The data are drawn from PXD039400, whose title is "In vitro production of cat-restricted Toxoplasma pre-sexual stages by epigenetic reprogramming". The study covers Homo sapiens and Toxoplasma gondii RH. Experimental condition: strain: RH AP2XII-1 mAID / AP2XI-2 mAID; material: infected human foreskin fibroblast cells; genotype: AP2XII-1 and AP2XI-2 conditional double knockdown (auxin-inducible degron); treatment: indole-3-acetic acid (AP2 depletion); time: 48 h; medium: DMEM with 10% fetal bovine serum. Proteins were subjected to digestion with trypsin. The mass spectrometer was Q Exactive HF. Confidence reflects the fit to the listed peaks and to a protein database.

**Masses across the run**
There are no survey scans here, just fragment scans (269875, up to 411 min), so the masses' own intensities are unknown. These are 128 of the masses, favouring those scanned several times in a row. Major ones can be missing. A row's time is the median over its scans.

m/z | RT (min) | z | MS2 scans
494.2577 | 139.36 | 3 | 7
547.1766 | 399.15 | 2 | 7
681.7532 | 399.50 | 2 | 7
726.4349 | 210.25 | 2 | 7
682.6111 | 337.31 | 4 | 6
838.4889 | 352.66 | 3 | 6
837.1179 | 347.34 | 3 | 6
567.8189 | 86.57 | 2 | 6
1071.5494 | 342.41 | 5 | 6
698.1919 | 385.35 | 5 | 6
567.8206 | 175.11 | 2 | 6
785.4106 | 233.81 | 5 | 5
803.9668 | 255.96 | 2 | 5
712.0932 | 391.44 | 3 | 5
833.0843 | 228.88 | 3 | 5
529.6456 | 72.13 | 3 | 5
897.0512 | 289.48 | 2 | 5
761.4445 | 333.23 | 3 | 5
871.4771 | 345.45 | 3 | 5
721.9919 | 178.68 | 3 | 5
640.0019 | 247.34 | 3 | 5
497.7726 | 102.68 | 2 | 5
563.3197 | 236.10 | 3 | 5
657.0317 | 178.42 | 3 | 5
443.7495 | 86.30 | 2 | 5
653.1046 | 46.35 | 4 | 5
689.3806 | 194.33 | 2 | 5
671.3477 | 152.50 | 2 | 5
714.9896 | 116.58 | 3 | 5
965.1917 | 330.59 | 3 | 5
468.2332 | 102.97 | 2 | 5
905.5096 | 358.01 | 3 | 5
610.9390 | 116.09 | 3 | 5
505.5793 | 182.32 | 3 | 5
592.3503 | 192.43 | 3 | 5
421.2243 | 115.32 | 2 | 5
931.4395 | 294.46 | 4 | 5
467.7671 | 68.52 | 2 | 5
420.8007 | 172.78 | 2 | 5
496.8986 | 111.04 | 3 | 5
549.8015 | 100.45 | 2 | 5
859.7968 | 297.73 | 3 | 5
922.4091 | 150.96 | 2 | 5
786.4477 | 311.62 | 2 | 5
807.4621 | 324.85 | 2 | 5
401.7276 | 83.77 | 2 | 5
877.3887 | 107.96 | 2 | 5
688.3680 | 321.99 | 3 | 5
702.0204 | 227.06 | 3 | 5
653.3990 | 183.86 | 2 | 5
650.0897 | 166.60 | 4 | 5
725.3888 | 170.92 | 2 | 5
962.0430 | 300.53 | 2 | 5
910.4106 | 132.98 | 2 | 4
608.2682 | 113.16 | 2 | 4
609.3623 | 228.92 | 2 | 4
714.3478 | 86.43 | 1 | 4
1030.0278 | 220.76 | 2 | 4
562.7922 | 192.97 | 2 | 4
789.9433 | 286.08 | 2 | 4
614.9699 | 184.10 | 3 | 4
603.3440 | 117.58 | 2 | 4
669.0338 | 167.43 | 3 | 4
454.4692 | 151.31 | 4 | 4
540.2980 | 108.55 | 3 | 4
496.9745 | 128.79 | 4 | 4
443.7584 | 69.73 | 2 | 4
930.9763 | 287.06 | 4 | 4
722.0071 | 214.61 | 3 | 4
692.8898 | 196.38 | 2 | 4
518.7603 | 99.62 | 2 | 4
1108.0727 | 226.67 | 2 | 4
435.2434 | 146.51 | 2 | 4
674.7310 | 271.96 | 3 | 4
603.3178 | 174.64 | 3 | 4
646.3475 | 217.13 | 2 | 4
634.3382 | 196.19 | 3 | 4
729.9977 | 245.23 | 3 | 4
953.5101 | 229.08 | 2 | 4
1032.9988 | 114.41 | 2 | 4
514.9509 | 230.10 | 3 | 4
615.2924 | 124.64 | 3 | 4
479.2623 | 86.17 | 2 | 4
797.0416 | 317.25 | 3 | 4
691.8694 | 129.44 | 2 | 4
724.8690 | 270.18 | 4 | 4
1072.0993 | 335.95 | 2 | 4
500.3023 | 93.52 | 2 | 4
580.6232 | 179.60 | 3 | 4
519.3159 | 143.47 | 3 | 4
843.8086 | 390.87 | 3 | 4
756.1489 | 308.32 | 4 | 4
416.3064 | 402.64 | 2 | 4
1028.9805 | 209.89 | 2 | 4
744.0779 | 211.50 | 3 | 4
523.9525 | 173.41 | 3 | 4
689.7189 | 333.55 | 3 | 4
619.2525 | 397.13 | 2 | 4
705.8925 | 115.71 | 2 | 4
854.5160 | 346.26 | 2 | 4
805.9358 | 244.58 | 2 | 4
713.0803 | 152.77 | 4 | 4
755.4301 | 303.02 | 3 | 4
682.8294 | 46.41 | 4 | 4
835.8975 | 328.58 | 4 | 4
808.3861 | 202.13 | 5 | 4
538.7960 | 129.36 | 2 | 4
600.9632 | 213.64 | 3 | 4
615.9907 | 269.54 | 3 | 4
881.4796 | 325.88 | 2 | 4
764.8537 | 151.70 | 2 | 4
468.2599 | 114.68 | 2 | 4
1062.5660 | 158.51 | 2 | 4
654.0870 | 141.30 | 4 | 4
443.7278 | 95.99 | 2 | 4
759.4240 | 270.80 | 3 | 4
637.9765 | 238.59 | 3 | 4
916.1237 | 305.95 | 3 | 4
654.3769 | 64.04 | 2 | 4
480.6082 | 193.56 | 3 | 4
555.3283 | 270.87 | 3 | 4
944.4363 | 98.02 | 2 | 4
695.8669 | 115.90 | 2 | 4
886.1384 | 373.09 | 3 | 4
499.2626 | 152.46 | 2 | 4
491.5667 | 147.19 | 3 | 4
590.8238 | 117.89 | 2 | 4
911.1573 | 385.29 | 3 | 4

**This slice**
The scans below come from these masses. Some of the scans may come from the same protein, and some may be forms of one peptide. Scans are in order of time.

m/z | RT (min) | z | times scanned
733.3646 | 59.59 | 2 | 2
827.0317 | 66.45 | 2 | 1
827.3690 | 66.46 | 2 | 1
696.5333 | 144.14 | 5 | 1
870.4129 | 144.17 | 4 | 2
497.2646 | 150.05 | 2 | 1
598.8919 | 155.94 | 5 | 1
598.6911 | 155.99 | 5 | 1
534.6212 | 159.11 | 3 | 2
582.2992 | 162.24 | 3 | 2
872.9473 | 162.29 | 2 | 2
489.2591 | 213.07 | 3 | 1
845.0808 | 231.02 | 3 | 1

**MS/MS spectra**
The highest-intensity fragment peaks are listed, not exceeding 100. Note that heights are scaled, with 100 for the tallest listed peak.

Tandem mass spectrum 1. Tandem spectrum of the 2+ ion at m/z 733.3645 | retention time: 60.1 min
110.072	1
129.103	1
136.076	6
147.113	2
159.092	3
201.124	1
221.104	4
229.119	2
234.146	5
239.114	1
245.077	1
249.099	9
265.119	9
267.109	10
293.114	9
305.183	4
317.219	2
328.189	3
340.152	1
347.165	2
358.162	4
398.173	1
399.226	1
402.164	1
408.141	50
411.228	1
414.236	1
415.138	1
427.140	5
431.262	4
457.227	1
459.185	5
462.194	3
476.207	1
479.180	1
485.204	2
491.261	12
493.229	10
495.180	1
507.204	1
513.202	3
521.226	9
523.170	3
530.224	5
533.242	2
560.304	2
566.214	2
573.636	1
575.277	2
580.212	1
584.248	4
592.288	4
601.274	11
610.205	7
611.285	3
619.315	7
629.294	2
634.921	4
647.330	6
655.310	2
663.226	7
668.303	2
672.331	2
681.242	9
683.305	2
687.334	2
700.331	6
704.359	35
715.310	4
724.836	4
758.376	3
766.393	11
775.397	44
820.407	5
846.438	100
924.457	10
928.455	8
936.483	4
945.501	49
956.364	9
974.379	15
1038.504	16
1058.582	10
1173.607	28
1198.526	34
Annotated peaks: y1-H2O (129.10) | imm Y (136.08) | y1 (147.11) | DL-CO internal (201.12) | DL internal (229.12) | ED internal (245.08) | a2 (265.12) | b2 (293.11) | y3 (317.22) | DLV internal (328.19) | EDL-H2O internal (340.15) | EDL internal (358.16) | DLVA internal (399.23) | SENA internal (402.16) | b3 (408.14) | y4-NH3 (414.24) | y4 (431.26) | EDLV internal (457.23) | a4 (493.23) | b4 (521.23) | y5 (560.30) | y7-NH3 (687.33) | y7 (704.36) | y8-NH3 (758.38) | y8 (775.40) | y9 (846.44) | y10 (945.50) | y11 (1058.58) | y12 (1173.61)
Call: YEDLVAAGSENAVK - 0.99
Likely interfering peptide: EHC(cam)NSAFQWASK [z=2] - y2 (234.15) | b2 (267.11) | y3 (305.18) | b3 (427.14) | y4 (491.26) | y6 (766.39) | y8 (924.46) | b8 (974.38) | y9 (1038.50) | y10 (1198.53)

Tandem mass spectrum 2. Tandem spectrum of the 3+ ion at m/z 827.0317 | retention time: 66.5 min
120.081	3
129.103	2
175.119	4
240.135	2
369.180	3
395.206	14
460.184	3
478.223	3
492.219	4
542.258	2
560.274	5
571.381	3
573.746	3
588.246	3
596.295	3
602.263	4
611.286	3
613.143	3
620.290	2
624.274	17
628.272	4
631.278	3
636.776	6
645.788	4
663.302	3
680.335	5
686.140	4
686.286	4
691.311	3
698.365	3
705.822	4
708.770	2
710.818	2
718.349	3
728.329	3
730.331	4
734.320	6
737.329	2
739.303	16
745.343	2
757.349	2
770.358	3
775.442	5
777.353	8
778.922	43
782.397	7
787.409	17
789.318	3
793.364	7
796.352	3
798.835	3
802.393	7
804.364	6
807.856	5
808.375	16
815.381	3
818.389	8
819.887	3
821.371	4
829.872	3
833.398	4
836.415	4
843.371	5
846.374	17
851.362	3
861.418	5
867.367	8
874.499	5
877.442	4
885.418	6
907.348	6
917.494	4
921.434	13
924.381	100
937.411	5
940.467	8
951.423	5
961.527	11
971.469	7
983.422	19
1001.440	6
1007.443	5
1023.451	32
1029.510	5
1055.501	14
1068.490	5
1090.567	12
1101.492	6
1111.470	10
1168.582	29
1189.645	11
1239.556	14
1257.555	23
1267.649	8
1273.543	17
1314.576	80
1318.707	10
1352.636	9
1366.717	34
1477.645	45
Annotated peaks: imm F (120.08) | y1 (175.12) | y3 (395.21) | b4-NH3 (460.18) | y4-H2O (492.22) | b5-NH3 (588.25) | b11-H2O²⁺ (602.26) | y5 (624.27) | b12-H2O²⁺ (645.79) | b13²⁺ (728.33) | y6 (739.30) | y14²⁺ (807.86) | y15²⁺ (843.37) | b8-H2O (846.37) | y7 (867.37) | y8-NH3 (907.35) | y8 (924.38) | y17²⁺ (937.41) | b9 (1001.44) | y9 (1023.45) | y11-H2O (1239.56) | y11 (1257.56) | y12 (1314.58) | y13 (1477.65)
Call: QSFNQSTAHYGSFVGQDNDGYR isolated at M+1 - 0.98

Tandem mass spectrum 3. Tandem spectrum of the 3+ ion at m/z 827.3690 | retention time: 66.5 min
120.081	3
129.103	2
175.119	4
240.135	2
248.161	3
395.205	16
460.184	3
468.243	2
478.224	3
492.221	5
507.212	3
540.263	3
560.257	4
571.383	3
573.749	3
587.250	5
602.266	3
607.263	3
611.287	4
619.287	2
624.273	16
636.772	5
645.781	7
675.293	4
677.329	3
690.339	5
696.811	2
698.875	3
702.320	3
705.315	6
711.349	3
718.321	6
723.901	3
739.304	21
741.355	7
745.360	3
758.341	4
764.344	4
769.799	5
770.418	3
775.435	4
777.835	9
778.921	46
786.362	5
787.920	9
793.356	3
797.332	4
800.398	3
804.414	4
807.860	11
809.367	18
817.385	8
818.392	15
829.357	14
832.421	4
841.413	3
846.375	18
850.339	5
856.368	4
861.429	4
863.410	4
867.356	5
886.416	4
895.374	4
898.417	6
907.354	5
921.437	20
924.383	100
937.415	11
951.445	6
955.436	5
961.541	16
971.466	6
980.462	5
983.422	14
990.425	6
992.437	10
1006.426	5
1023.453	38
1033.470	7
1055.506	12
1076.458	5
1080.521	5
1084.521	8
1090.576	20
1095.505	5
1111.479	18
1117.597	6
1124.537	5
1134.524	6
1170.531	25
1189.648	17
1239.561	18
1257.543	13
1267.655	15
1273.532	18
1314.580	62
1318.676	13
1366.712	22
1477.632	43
Annotated peaks: imm F (120.08) | y1 (175.12) | y3 (395.21) | b4-NH3 (460.18) | y4-H2O (492.22) | b10-H2O²⁺ (573.75) | b5-H2O (587.25) | b11-H2O²⁺ (602.27) | y5 (624.27) | b12-H2O²⁺ (645.78) | y6 (739.30) | b7 (793.36) | y14²⁺ (807.86) | b8-H2O (846.38) | y7-NH3 (850.34) | y7 (867.36) | y8-NH3 (907.35) | y8 (924.38) | y17²⁺ (937.42) | b9-H2O (983.42) | y18-H2O²⁺ (992.44) | y9-NH3 (1006.43) | y9 (1023.45) | y10 (1170.53) | y11-H2O (1239.56) | y11 (1257.54) | y12 (1314.58) | y13 (1477.63)
Call: QSFNQSTAHYGSFVGQDNDGYR isolated at M+2 - 0.99

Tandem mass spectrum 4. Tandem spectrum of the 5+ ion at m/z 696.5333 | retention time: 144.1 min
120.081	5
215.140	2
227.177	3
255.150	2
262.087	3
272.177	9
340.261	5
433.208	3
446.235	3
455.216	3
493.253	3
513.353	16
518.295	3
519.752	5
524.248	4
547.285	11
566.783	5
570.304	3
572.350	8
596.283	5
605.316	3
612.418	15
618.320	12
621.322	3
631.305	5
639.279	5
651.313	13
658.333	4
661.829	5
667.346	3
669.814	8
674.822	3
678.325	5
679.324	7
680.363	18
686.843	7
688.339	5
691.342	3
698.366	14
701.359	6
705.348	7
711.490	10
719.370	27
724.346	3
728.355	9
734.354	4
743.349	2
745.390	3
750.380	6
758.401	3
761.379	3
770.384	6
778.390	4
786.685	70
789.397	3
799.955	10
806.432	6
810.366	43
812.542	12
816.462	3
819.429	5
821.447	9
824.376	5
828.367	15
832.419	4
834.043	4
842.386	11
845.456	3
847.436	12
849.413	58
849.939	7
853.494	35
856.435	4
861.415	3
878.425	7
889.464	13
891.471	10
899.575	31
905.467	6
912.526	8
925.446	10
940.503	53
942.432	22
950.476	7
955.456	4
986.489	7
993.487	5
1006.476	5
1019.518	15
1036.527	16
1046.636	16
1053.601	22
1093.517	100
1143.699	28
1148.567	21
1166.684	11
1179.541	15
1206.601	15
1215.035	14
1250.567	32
Annotated peaks: imm F (120.08) | y4 (446.24) | b8²⁺ (493.25) | y5 (547.29) | b9²⁺ (566.78) | y6 (618.32) | b10²⁺ (631.31) | y13-NH3²⁺ (674.82) | y7-H2O (701.36) | y7 (719.37) | b12²⁺ (724.35) | b6 (728.36) | b20³⁺ (786.69) | b21³⁺ (810.37) | b22³⁺ (834.04) | b7 (856.44) | b20²⁺ (1179.54) | b21²⁺ (1215.04) | b22²⁺ (1250.57)
Call: LREEAEKEFEVSAEAEHEEDAAFLTATNNAK - 0.90
Likely interfering peptide: LILISPGTGVAPVR [z=2] - b2 (227.18) | b3 (340.26) | y9 (853.49) | y11 (1053.60) | y12 (1166.68)

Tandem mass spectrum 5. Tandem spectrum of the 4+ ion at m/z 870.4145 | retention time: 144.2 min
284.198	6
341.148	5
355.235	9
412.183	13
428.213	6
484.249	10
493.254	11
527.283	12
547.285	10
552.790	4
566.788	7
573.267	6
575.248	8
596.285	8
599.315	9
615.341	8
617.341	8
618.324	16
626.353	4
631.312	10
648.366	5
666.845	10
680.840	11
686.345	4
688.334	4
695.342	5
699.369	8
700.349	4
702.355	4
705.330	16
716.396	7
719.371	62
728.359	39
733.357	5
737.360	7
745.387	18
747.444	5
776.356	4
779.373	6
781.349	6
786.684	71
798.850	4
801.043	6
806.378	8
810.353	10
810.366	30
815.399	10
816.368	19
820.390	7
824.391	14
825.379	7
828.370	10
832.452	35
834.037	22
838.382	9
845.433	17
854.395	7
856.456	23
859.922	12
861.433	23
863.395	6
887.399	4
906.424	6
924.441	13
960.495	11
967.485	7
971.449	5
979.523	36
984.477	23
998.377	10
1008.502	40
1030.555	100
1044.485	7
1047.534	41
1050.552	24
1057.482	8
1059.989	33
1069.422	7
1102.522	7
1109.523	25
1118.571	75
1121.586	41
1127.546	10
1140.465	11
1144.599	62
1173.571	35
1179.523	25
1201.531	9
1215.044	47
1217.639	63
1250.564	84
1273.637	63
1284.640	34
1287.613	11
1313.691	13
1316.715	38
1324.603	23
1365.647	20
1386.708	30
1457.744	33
The same neutral mass as scan 4, at another charge and at about the same time. The peaks in common include that scan's b20³⁺, b21²⁺, b21³⁺, b22²⁺, b22³⁺, y5, y6 and y7.
Annotated peaks: b8-H2O²⁺ (484.25) | b8²⁺ (493.25) | y5 (547.29) | y11-NH3²⁺ (552.79) | b9²⁺ (566.79) | b5 (599.32) | y6 (618.32) | b10²⁺ (631.31) | b11²⁺ (680.84) | y7-NH3 (702.36) | b18³⁺ (705.33) | y7 (719.37) | b6 (728.36) | b20³⁺ (786.68) | b21³⁺ (810.37) | b14-H2O²⁺ (815.40) | b14²⁺ (824.39) | y8 (832.45) | b22³⁺ (834.04) | b7 (856.46) | b15²⁺ (859.92) | b16²⁺ (924.44) | b8-H2O (967.49) | y9 (979.52) | y10 (1050.55) | b18²⁺ (1057.48) | y20²⁺ (1059.99) | y21²⁺ (1109.52) | y11 (1121.59) | b20²⁺ (1179.52) | b21²⁺ (1215.04) | b22²⁺ (1250.56) | y13 (1365.65)
Call: LREEAEKEFEVSAEAEHEEDAAFLTATNNAK - 0.99
Likely interfering peptide: AIVAIENPADVSVISSR [z=2] - b3 (284.20) | b4 (355.24) | y6 (648.37) | y10 (1030.56) | y11 (1144.60) | y12 (1273.64)

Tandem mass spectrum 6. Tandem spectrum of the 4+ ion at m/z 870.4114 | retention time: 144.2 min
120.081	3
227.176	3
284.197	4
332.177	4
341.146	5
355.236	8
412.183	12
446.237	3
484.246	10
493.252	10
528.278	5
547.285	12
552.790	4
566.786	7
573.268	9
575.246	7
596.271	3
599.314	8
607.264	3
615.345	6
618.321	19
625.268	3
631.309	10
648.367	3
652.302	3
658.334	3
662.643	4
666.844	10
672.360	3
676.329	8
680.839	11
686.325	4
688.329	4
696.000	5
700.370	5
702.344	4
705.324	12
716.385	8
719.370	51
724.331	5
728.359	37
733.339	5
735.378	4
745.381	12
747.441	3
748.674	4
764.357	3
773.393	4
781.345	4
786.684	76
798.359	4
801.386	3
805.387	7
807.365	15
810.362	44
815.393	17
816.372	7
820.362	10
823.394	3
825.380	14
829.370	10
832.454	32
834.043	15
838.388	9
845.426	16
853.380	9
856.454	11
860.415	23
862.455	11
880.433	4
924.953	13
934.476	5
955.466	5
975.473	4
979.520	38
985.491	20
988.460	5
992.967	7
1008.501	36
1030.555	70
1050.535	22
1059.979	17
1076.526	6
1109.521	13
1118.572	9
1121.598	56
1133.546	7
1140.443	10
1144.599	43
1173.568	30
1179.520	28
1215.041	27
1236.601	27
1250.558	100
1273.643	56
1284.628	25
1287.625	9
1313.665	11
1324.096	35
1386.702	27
The same precursor as scan 5 and at about the same time. The peaks in common include scan 5's y5, y6, y7, y8, y9, y11, y20²⁺ and y21²⁺.
Annotated peaks: imm F (120.08) | y4 (446.24) | b8-H2O²⁺ (484.25) | b8²⁺ (493.25) | b4 (528.28) | y5 (547.29) | y11-NH3²⁺ (552.79) | b9²⁺ (566.79) | b5 (599.31) | y6 (618.32) | b10²⁺ (631.31) | b11²⁺ (680.84) | y7-NH3 (702.34) | b18³⁺ (705.32) | y7 (719.37) | b6 (728.36) | b20³⁺ (786.68) | b21³⁺ (810.36) | b14-H2O²⁺ (815.39) | y8 (832.45) | b22³⁺ (834.04) | b7 (856.45) | y9 (979.52) | b8 (985.49) | b17²⁺ (992.97) | y20²⁺ (1059.98) | y21²⁺ (1109.52) | y11 (1121.60) | b20²⁺ (1179.52) | b21²⁺ (1215.04) | b22²⁺ (1250.56) | b23²⁺ (1324.10)
Call: LREEAEKEFEVSAEAEHEEDAAFLTATNNAK - 0.99
Likely interfering peptide: AIVAIENPADVSVISSR [z=2] - b3 (284.20) | b4 (355.24) | y6 (648.37) | y7 (747.44) | y10 (1030.56) | y11 (1144.60) | y12 (1273.64)

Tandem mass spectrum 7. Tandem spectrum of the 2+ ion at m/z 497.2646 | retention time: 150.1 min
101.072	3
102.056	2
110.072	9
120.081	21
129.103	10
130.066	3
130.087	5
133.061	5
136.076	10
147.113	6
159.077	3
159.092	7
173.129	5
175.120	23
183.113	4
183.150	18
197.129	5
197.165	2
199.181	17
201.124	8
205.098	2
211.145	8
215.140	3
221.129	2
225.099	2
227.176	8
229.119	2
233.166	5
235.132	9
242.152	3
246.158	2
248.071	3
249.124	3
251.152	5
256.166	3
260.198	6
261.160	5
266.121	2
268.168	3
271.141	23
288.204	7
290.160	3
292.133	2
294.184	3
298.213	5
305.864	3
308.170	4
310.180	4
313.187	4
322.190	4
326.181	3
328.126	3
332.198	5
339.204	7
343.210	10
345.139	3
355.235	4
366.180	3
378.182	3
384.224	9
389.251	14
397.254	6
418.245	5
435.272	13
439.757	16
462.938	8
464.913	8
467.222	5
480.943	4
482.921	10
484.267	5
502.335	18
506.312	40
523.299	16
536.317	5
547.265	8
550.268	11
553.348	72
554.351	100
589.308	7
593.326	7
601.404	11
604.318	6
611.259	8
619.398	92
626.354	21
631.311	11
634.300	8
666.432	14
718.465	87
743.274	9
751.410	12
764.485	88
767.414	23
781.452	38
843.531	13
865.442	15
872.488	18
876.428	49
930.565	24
Annotated peaks: imm F (120.08) | y1 (175.12) | a2 (248.07) | y2 (288.20) | IAF internal (332.20) | y3-NH3 (418.25) | y3 (435.27) | y7²⁺ (439.76) | y4 (506.31) | y5 (619.40) | y6 (718.47)
Call: DC(cam)VIAFLR - 0.99

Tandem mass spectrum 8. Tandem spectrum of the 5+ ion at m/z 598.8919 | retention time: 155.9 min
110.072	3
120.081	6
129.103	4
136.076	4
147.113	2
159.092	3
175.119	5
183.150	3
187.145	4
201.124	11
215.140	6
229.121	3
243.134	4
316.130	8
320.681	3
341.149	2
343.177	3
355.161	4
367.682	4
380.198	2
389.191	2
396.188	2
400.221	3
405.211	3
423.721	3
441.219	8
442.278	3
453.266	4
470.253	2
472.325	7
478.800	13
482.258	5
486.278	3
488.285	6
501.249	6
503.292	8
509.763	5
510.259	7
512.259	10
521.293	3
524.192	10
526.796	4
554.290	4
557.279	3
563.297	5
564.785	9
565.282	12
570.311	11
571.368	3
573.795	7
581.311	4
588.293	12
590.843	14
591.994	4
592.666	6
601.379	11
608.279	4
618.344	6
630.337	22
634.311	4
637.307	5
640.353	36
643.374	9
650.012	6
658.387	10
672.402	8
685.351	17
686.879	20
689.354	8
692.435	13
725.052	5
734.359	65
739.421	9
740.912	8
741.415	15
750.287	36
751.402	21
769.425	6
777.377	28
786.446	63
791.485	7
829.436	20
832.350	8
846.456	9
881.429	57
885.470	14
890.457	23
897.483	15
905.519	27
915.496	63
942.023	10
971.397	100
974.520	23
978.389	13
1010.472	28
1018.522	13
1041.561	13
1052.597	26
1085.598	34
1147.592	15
Annotated peaks: imm H (110.07) | y1 (175.12) | a2 (201.12) | b2 (229.12) | y6²⁺ (389.19) | y3 (441.22) | y8-NH3²⁺ (501.25) | y8²⁺ (509.76) | y4 (512.26) | y9-H2O²⁺ (564.79) | y9-NH3²⁺ (565.28) | y9²⁺ (573.80) | y10²⁺ (630.34) | y11²⁺ (686.88) | y12²⁺ (751.40) | y6 (777.38) | y14²⁺ (829.44) | y7 (890.46) | b8 (978.39) | y8 (1018.52)
Call: DIPHC(cam)EPEPEQGVELLQQLHQAHER isolated at M+1 - 0.98

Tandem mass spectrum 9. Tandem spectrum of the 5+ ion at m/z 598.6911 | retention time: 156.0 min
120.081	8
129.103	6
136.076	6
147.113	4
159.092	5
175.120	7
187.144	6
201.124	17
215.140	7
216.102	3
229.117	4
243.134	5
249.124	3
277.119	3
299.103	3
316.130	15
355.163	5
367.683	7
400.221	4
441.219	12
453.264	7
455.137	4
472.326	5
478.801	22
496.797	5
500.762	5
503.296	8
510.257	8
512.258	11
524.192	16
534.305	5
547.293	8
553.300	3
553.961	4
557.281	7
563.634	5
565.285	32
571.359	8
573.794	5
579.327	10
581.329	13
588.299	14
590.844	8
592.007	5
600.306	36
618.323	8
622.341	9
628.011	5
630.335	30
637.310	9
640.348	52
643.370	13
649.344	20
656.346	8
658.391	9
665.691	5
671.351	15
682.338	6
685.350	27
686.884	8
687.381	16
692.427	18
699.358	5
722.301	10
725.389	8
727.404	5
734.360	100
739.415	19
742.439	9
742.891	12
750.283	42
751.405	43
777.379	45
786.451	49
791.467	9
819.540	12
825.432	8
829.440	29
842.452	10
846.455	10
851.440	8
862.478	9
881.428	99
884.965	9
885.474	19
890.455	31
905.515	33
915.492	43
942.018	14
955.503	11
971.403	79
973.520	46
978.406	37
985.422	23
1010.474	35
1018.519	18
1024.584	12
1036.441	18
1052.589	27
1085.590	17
Annotated peaks: y1 (175.12) | a2 (201.12) | b2 (229.12) | PEQ internal (355.16) | y3 (441.22) | y8-H2O²⁺ (500.76) | y4 (512.26) | PHC(cam)E internal (524.19) | y14³⁺ (553.30) | y9-NH3²⁺ (565.29) | y9²⁺ (573.79) | y10²⁺ (630.34) | y17³⁺ (671.35) | y11²⁺ (686.88) | y12-NH3²⁺ (742.89) | y12²⁺ (751.41) | y6 (777.38) | y14²⁺ (829.44) | y15-NH3²⁺ (884.97) | y7 (890.46) | b8 (978.41) | y8 (1018.52)
Call: DIPHC(cam)EPEPEQGVELLQQLHQAHER - 0.99

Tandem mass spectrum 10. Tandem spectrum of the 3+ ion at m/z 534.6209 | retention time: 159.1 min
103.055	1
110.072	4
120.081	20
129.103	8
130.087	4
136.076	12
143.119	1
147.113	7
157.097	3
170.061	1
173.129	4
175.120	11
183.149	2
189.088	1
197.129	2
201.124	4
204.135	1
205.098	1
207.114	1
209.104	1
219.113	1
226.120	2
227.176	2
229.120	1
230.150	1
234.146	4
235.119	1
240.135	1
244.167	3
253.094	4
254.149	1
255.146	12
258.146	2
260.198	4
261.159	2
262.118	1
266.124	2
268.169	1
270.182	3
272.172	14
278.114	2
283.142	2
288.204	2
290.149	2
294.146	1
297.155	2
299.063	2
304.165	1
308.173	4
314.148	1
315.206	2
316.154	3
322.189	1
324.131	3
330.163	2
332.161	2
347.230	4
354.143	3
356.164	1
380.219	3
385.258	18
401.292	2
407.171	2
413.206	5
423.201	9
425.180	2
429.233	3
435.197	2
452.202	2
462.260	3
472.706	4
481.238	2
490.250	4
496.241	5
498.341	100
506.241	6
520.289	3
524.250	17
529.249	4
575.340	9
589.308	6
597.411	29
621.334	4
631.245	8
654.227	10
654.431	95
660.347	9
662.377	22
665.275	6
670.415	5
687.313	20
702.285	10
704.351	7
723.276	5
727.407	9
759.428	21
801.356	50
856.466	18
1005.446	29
Annotated peaks: imm H (110.07) | imm F (120.08) | GV-CO internal (129.10) | imm Y (136.08) | a2 (143.12) | GV internal (157.10) | y1 (175.12) | FG internal (205.10) | AH internal (209.10) | LL internal (227.18) | HD internal (253.09) | y2-NH3 (255.15) | NF internal (262.12) | GVL internal (270.18) | y2 (272.17) | YN internal (278.11) | FGV internal (304.17) | b3 (308.17) | AHD internal (324.13) | HDT internal (354.14) | y3 (385.26) | b4 (423.20) | YNF internal (425.18) | y4 (498.34) | b5-H2O (506.24) | b5 (524.25) | y5 (597.41) | y6 (654.43) | b6 (687.31) | b7 (801.36) | b9 (1005.45)
Call: VAHDTYNFGVLLPR - 0.99

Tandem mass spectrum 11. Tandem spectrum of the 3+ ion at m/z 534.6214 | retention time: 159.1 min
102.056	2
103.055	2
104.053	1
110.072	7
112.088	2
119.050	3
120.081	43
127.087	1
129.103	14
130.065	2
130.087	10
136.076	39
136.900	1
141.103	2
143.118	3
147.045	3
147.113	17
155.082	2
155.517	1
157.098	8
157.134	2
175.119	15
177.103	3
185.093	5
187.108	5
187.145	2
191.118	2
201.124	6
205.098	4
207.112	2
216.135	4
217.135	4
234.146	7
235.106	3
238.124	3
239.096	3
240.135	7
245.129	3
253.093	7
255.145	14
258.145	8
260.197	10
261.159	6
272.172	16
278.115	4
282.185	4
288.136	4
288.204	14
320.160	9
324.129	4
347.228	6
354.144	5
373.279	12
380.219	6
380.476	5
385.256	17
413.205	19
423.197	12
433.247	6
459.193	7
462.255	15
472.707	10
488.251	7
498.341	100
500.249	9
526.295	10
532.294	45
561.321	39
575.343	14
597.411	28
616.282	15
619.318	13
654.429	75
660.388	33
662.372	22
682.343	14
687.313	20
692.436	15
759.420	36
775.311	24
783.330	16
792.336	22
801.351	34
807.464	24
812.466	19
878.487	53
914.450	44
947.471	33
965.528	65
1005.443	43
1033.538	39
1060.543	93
The same precursor as scan 10 and at about the same time. Shared peaks include that scan's b7, b9, y1, y2, y3, y4, y5 and y6.
Annotated peaks: imm H (110.07) | imm R-NH3 (112.09) | imm F (120.08) | imm Y (136.08) | a2 (143.12) | y1 (175.12) | y2-NH3 (255.15) | y2 (272.17) | AHD internal (324.13) | HDT internal (354.14) | y3 (385.26) | b4 (423.20) | y4 (498.34) | y5 (597.41) | y6 (654.43) | b6 (687.31) | b7 (801.35) | b9 (1005.44)
Call: VAHDTYNFGVLLPR - 0.99

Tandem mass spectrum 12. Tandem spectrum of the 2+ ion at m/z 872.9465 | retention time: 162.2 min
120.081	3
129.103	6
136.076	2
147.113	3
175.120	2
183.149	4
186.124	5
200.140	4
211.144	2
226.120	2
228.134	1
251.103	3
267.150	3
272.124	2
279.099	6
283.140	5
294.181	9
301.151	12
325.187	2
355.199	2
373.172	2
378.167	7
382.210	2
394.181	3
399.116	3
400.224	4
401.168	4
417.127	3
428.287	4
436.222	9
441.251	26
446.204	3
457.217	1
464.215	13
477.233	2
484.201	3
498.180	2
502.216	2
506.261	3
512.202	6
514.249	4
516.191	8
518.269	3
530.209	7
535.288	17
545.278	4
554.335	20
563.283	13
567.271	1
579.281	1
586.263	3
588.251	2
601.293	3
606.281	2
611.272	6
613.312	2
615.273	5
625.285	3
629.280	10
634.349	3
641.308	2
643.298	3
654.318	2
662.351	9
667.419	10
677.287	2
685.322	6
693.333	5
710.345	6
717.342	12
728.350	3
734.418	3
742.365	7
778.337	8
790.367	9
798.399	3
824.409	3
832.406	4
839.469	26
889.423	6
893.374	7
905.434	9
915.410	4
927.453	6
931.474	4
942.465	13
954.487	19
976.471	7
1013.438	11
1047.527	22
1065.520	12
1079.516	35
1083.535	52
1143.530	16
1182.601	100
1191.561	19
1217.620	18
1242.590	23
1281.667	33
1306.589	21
Annotated peaks: imm F (120.08) | y1-H2O (129.10) | imm Y (136.08) | y1 (147.11) | b2 (186.12) | DY-CO internal (251.10) | DY internal (279.10) | b3-H2O (283.14) | y2 (294.18) | b3 (301.15) | DYV internal (378.17) | VEDG internal (401.17) | EDGD internal (417.13) | a4 (436.22) | y3 (441.25) | b4-H2O (446.20) | b4 (464.22) | DYVV internal (477.23) | KDYV internal (506.26) | a5 (535.29) | b5-H2O (545.28) | y4 (554.34) | b5 (563.28) | b6 (662.35) | y5 (667.42) | y7 (839.47) | y8 (954.49) | y9-H2O (1065.52) | y9 (1083.54) | y10 (1182.60) | b11 (1191.56) | y11 (1281.67)
Call: GKDYVVEDGDIIFFK - 0.99

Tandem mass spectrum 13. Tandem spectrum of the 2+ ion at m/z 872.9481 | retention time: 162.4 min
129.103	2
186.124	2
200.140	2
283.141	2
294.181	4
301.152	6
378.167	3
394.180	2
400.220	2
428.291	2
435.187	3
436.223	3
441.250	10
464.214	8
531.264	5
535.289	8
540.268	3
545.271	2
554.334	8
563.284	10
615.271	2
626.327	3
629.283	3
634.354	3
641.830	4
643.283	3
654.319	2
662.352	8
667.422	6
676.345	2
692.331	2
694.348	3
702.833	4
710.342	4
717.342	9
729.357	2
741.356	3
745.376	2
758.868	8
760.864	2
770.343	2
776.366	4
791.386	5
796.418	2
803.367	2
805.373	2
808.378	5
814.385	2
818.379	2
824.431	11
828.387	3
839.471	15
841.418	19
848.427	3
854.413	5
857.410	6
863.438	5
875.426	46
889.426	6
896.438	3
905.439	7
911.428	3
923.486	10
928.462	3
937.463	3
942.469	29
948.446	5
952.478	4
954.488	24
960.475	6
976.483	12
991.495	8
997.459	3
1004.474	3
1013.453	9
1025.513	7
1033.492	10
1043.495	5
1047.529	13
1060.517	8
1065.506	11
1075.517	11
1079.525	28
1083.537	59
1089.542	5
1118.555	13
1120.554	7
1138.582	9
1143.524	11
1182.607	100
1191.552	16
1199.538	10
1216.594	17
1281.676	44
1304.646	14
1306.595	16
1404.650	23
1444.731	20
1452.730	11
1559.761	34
The same precursor as scan 12 and at about the same time. Shared peaks include scan 12's y3, y4, y5, y7, y8, y9, y10 and y11.
Annotated peaks: y1-H2O (129.10) | b2 (186.12) | b3-H2O (283.14) | y2 (294.18) | b3 (301.15) | DYV internal (378.17) | a4 (436.22) | y3 (441.25) | b4 (464.21) | a5 (535.29) | b5-H2O (545.27) | y4 (554.33) | b5 (563.28) | a6 (634.35) | b6 (662.35) | y5 (667.42) | b13-H2O²⁺ (717.34) | b7 (791.39) | y7 (839.47) | y8-NH3 (937.46) | y8 (954.49) | y9 (1083.54) | y10 (1182.61) | b11 (1191.55) | y11 (1281.68) | b12 (1304.65) | y12 (1444.73) | y13 (1559.76)
Call: GKDYVVEDGDIIFFK - 0.99

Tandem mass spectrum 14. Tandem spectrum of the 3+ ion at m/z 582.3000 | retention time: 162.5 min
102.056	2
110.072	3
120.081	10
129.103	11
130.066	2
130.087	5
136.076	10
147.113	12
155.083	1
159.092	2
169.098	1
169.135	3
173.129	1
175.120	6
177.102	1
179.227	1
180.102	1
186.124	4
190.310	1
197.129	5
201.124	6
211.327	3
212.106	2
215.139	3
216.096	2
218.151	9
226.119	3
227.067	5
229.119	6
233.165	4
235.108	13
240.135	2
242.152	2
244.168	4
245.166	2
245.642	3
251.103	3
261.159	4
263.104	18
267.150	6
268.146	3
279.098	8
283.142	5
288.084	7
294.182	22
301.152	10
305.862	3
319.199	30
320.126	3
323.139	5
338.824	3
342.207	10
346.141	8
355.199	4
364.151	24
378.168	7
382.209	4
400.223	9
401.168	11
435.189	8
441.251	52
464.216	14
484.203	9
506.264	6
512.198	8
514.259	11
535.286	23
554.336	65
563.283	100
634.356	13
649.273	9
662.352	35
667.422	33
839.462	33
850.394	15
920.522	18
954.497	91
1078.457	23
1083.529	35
The same neutral mass as scan 12, in a different charge state and at about the same time. The peaks in common include scan 12's y1, y2, y3, y4, y5, y7, y8 and y9.
Annotated peaks: imm E (102.06) | imm F (120.08) | y1-H2O (129.10) | y1-NH3 (130.09) | imm Y (136.08) | y1 (147.11) | b2-NH3 (169.10) | b2 (186.12) | VE-CO internal (201.12) | VE internal (229.12) | IF-CO internal (233.17) | DY-CO internal (251.10) | IF internal (261.16) | DY internal (279.10) | b3-H2O (283.14) | DGD internal (288.08) | y2 (294.18) | b3 (301.15) | DYV internal (378.17) | VEDG internal (401.17) | y3 (441.25) | b4 (464.22) | KDYV internal (506.26) | a5 (535.29) | y4 (554.34) | b5 (563.28) | a6 (634.36) | b6 (662.35) | y5 (667.42) | y7 (839.46) | y8 (954.50) | y9 (1083.53)
Call: GKDYVVEDGDIIFFK - 0.99

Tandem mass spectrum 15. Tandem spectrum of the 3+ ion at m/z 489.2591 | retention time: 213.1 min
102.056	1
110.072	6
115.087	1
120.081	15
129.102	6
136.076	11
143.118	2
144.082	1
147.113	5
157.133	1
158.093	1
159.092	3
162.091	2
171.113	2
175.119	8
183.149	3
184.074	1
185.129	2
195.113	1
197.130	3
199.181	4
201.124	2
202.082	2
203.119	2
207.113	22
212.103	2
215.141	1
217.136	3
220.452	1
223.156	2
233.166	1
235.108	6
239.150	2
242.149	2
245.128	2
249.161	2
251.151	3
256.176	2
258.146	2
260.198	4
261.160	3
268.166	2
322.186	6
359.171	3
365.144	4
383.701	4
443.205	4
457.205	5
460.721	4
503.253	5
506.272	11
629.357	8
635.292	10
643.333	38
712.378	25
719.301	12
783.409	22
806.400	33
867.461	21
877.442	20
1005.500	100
Annotated peaks: imm H (110.07) | imm F (120.08) | imm Y (136.08) | LG-CO internal (143.12) | y1-NH3 (158.09) | imm W (159.09) | LG internal (171.11) | y1 (175.12) | a2 (207.11) | FL-CO internal (233.17) | b2 (235.11) | LGA internal (242.15) | y3-NH3²⁺ (245.13) | FL internal (261.16) | AAYH internal (443.21) | y8²⁺ (503.25) | y3 (506.27) | y4 (643.33) | y5 (806.40) | y6 (877.44) | y8 (1005.50)
Call: SFLLGAAYHW(diox)LR - 0.90

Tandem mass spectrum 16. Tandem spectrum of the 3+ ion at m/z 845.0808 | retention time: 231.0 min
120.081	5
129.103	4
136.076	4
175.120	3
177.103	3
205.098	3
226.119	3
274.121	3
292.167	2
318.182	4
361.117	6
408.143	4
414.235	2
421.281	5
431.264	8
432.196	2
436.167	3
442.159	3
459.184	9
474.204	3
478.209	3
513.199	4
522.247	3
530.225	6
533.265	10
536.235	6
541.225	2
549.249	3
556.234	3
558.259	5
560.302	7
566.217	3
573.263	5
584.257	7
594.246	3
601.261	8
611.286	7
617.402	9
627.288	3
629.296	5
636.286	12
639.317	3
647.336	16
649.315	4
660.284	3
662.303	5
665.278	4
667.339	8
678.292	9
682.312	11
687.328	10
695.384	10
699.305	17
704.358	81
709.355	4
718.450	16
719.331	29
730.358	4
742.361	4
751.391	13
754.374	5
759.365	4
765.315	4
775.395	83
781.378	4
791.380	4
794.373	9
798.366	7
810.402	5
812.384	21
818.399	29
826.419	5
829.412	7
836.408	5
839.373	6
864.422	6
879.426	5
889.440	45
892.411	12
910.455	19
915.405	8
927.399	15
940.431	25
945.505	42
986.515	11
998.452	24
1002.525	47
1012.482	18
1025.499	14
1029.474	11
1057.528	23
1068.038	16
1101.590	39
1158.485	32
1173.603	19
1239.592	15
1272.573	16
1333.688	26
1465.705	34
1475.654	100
Compared with scan 1, the neutral mass is about 1067.51 Da heavier. The peaks in common include scan 1's y4, y5, y7, y8, y10 and y12. Shifted by that mass: that scan's b3 to 1475.65 (b12 here).
Annotated peaks: imm F (120.08) | y1-H2O (129.10) | imm Y (136.08) | a2 (177.10) | b2 (205.10) | b3 (318.18) | C(cam)AE internal (361.12) | YED internal (408.14) | y4-NH3 (414.24) | y4 (431.26) | IC(cam)AE internal (474.20) | b4 (478.21) | KYED internal (536.24) | b5 (549.25) | y5 (560.30) | y6 (647.34) | b6-H2O (660.28) | b6 (678.29) | y7-NH3 (687.33) | y7 (704.36) | y8 (775.40) | y9-NH3 (829.41) | b8 (940.43) | y10 (945.51) | y12 (1173.60) | y14 (1465.71) | b12 (1475.65)
Call: GFIC(cam)AEVYKYEDLVAAGSENAVK - 0.99

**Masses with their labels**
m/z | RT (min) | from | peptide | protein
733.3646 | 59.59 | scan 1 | YEDLVAAGSENAVK | Obg-like ATPase 1 (B9PZI4)
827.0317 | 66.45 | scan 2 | QSFNQSTAHYGSFVGQDNDGYR isolated at M+1 | Vacuolar (H )-ATPase G subunit domain-containing protein (B9Q8E6)
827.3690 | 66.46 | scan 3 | QSFNQSTAHYGSFVGQDNDGYR isolated at M+2 | Vacuolar (H )-ATPase G subunit domain-containing protein (B9Q8E6)
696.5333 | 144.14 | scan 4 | LREEAEKEFEVSAEAEHEEDAAFLTATNNAK | Vacuolar (H )-ATPase G subunit domain-containing protein (B9Q8E6)
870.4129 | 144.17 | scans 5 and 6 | LREEAEKEFEVSAEAEHEEDAAFLTATNNAK | Vacuolar (H )-ATPase G subunit domain-containing protein (B9Q8E6)
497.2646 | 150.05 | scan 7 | DC(cam)VIAFLR | 1,4-alpha-glucan branching enzyme (B6K9U3)
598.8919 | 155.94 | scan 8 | DIPHC(cam)EPEPEQGVELLQQLHQAHER isolated at M+1 | Vacuolar (H )-ATPase G subunit domain-containing protein (B9Q8E6)
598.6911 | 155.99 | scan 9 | DIPHC(cam)EPEPEQGVELLQQLHQAHER | Vacuolar (H )-ATPase G subunit domain-containing protein (B9Q8E6)
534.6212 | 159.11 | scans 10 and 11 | VAHDTYNFGVLLPR | 1,4-alpha-glucan branching enzyme (B6K9U3)
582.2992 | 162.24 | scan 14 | GKDYVVEDGDIIFFK | Obg-like ATPase 1 (B9PZI4)
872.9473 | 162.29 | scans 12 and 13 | GKDYVVEDGDIIFFK | Obg-like ATPase 1 (B9PZI4)
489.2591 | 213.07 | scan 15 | SFLLGAAYHW(diox)LR | 1,4-alpha-glucan branching enzyme (B6K9U3)
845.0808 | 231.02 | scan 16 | GFIC(cam)AEVYKYEDLVAAGSENAVK | Obg-like ATPase 1 (B9PZI4)

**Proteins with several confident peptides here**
- Scans 1, 12, 13, 14 and 16: 3 peptides of Obg-like ATPase 1 (BN1205_031520, B9PZI4, Toxoplasma gondii). These scans cover residues 342-364 and 373-387 of its 396 residues.
- Scans 2, 3, 4, 5, 6, 8 and 9: 3 peptides of Vacuolar (H )-ATPase G subunit domain-containing protein (BN1205_068980, B9Q8E6, Toxoplasma gondii). These scans cover residues 217-241, 271-301 and 378-399 of its 483 residues.
- Scans 7, 10, 11 and 15: 3 peptides of 1,4-alpha-glucan branching enzyme (BN1205_101620, B6K9U3, Toxoplasma gondii). These scans cover residues 261-274, 566-577 and 819-826 of its 972 residues.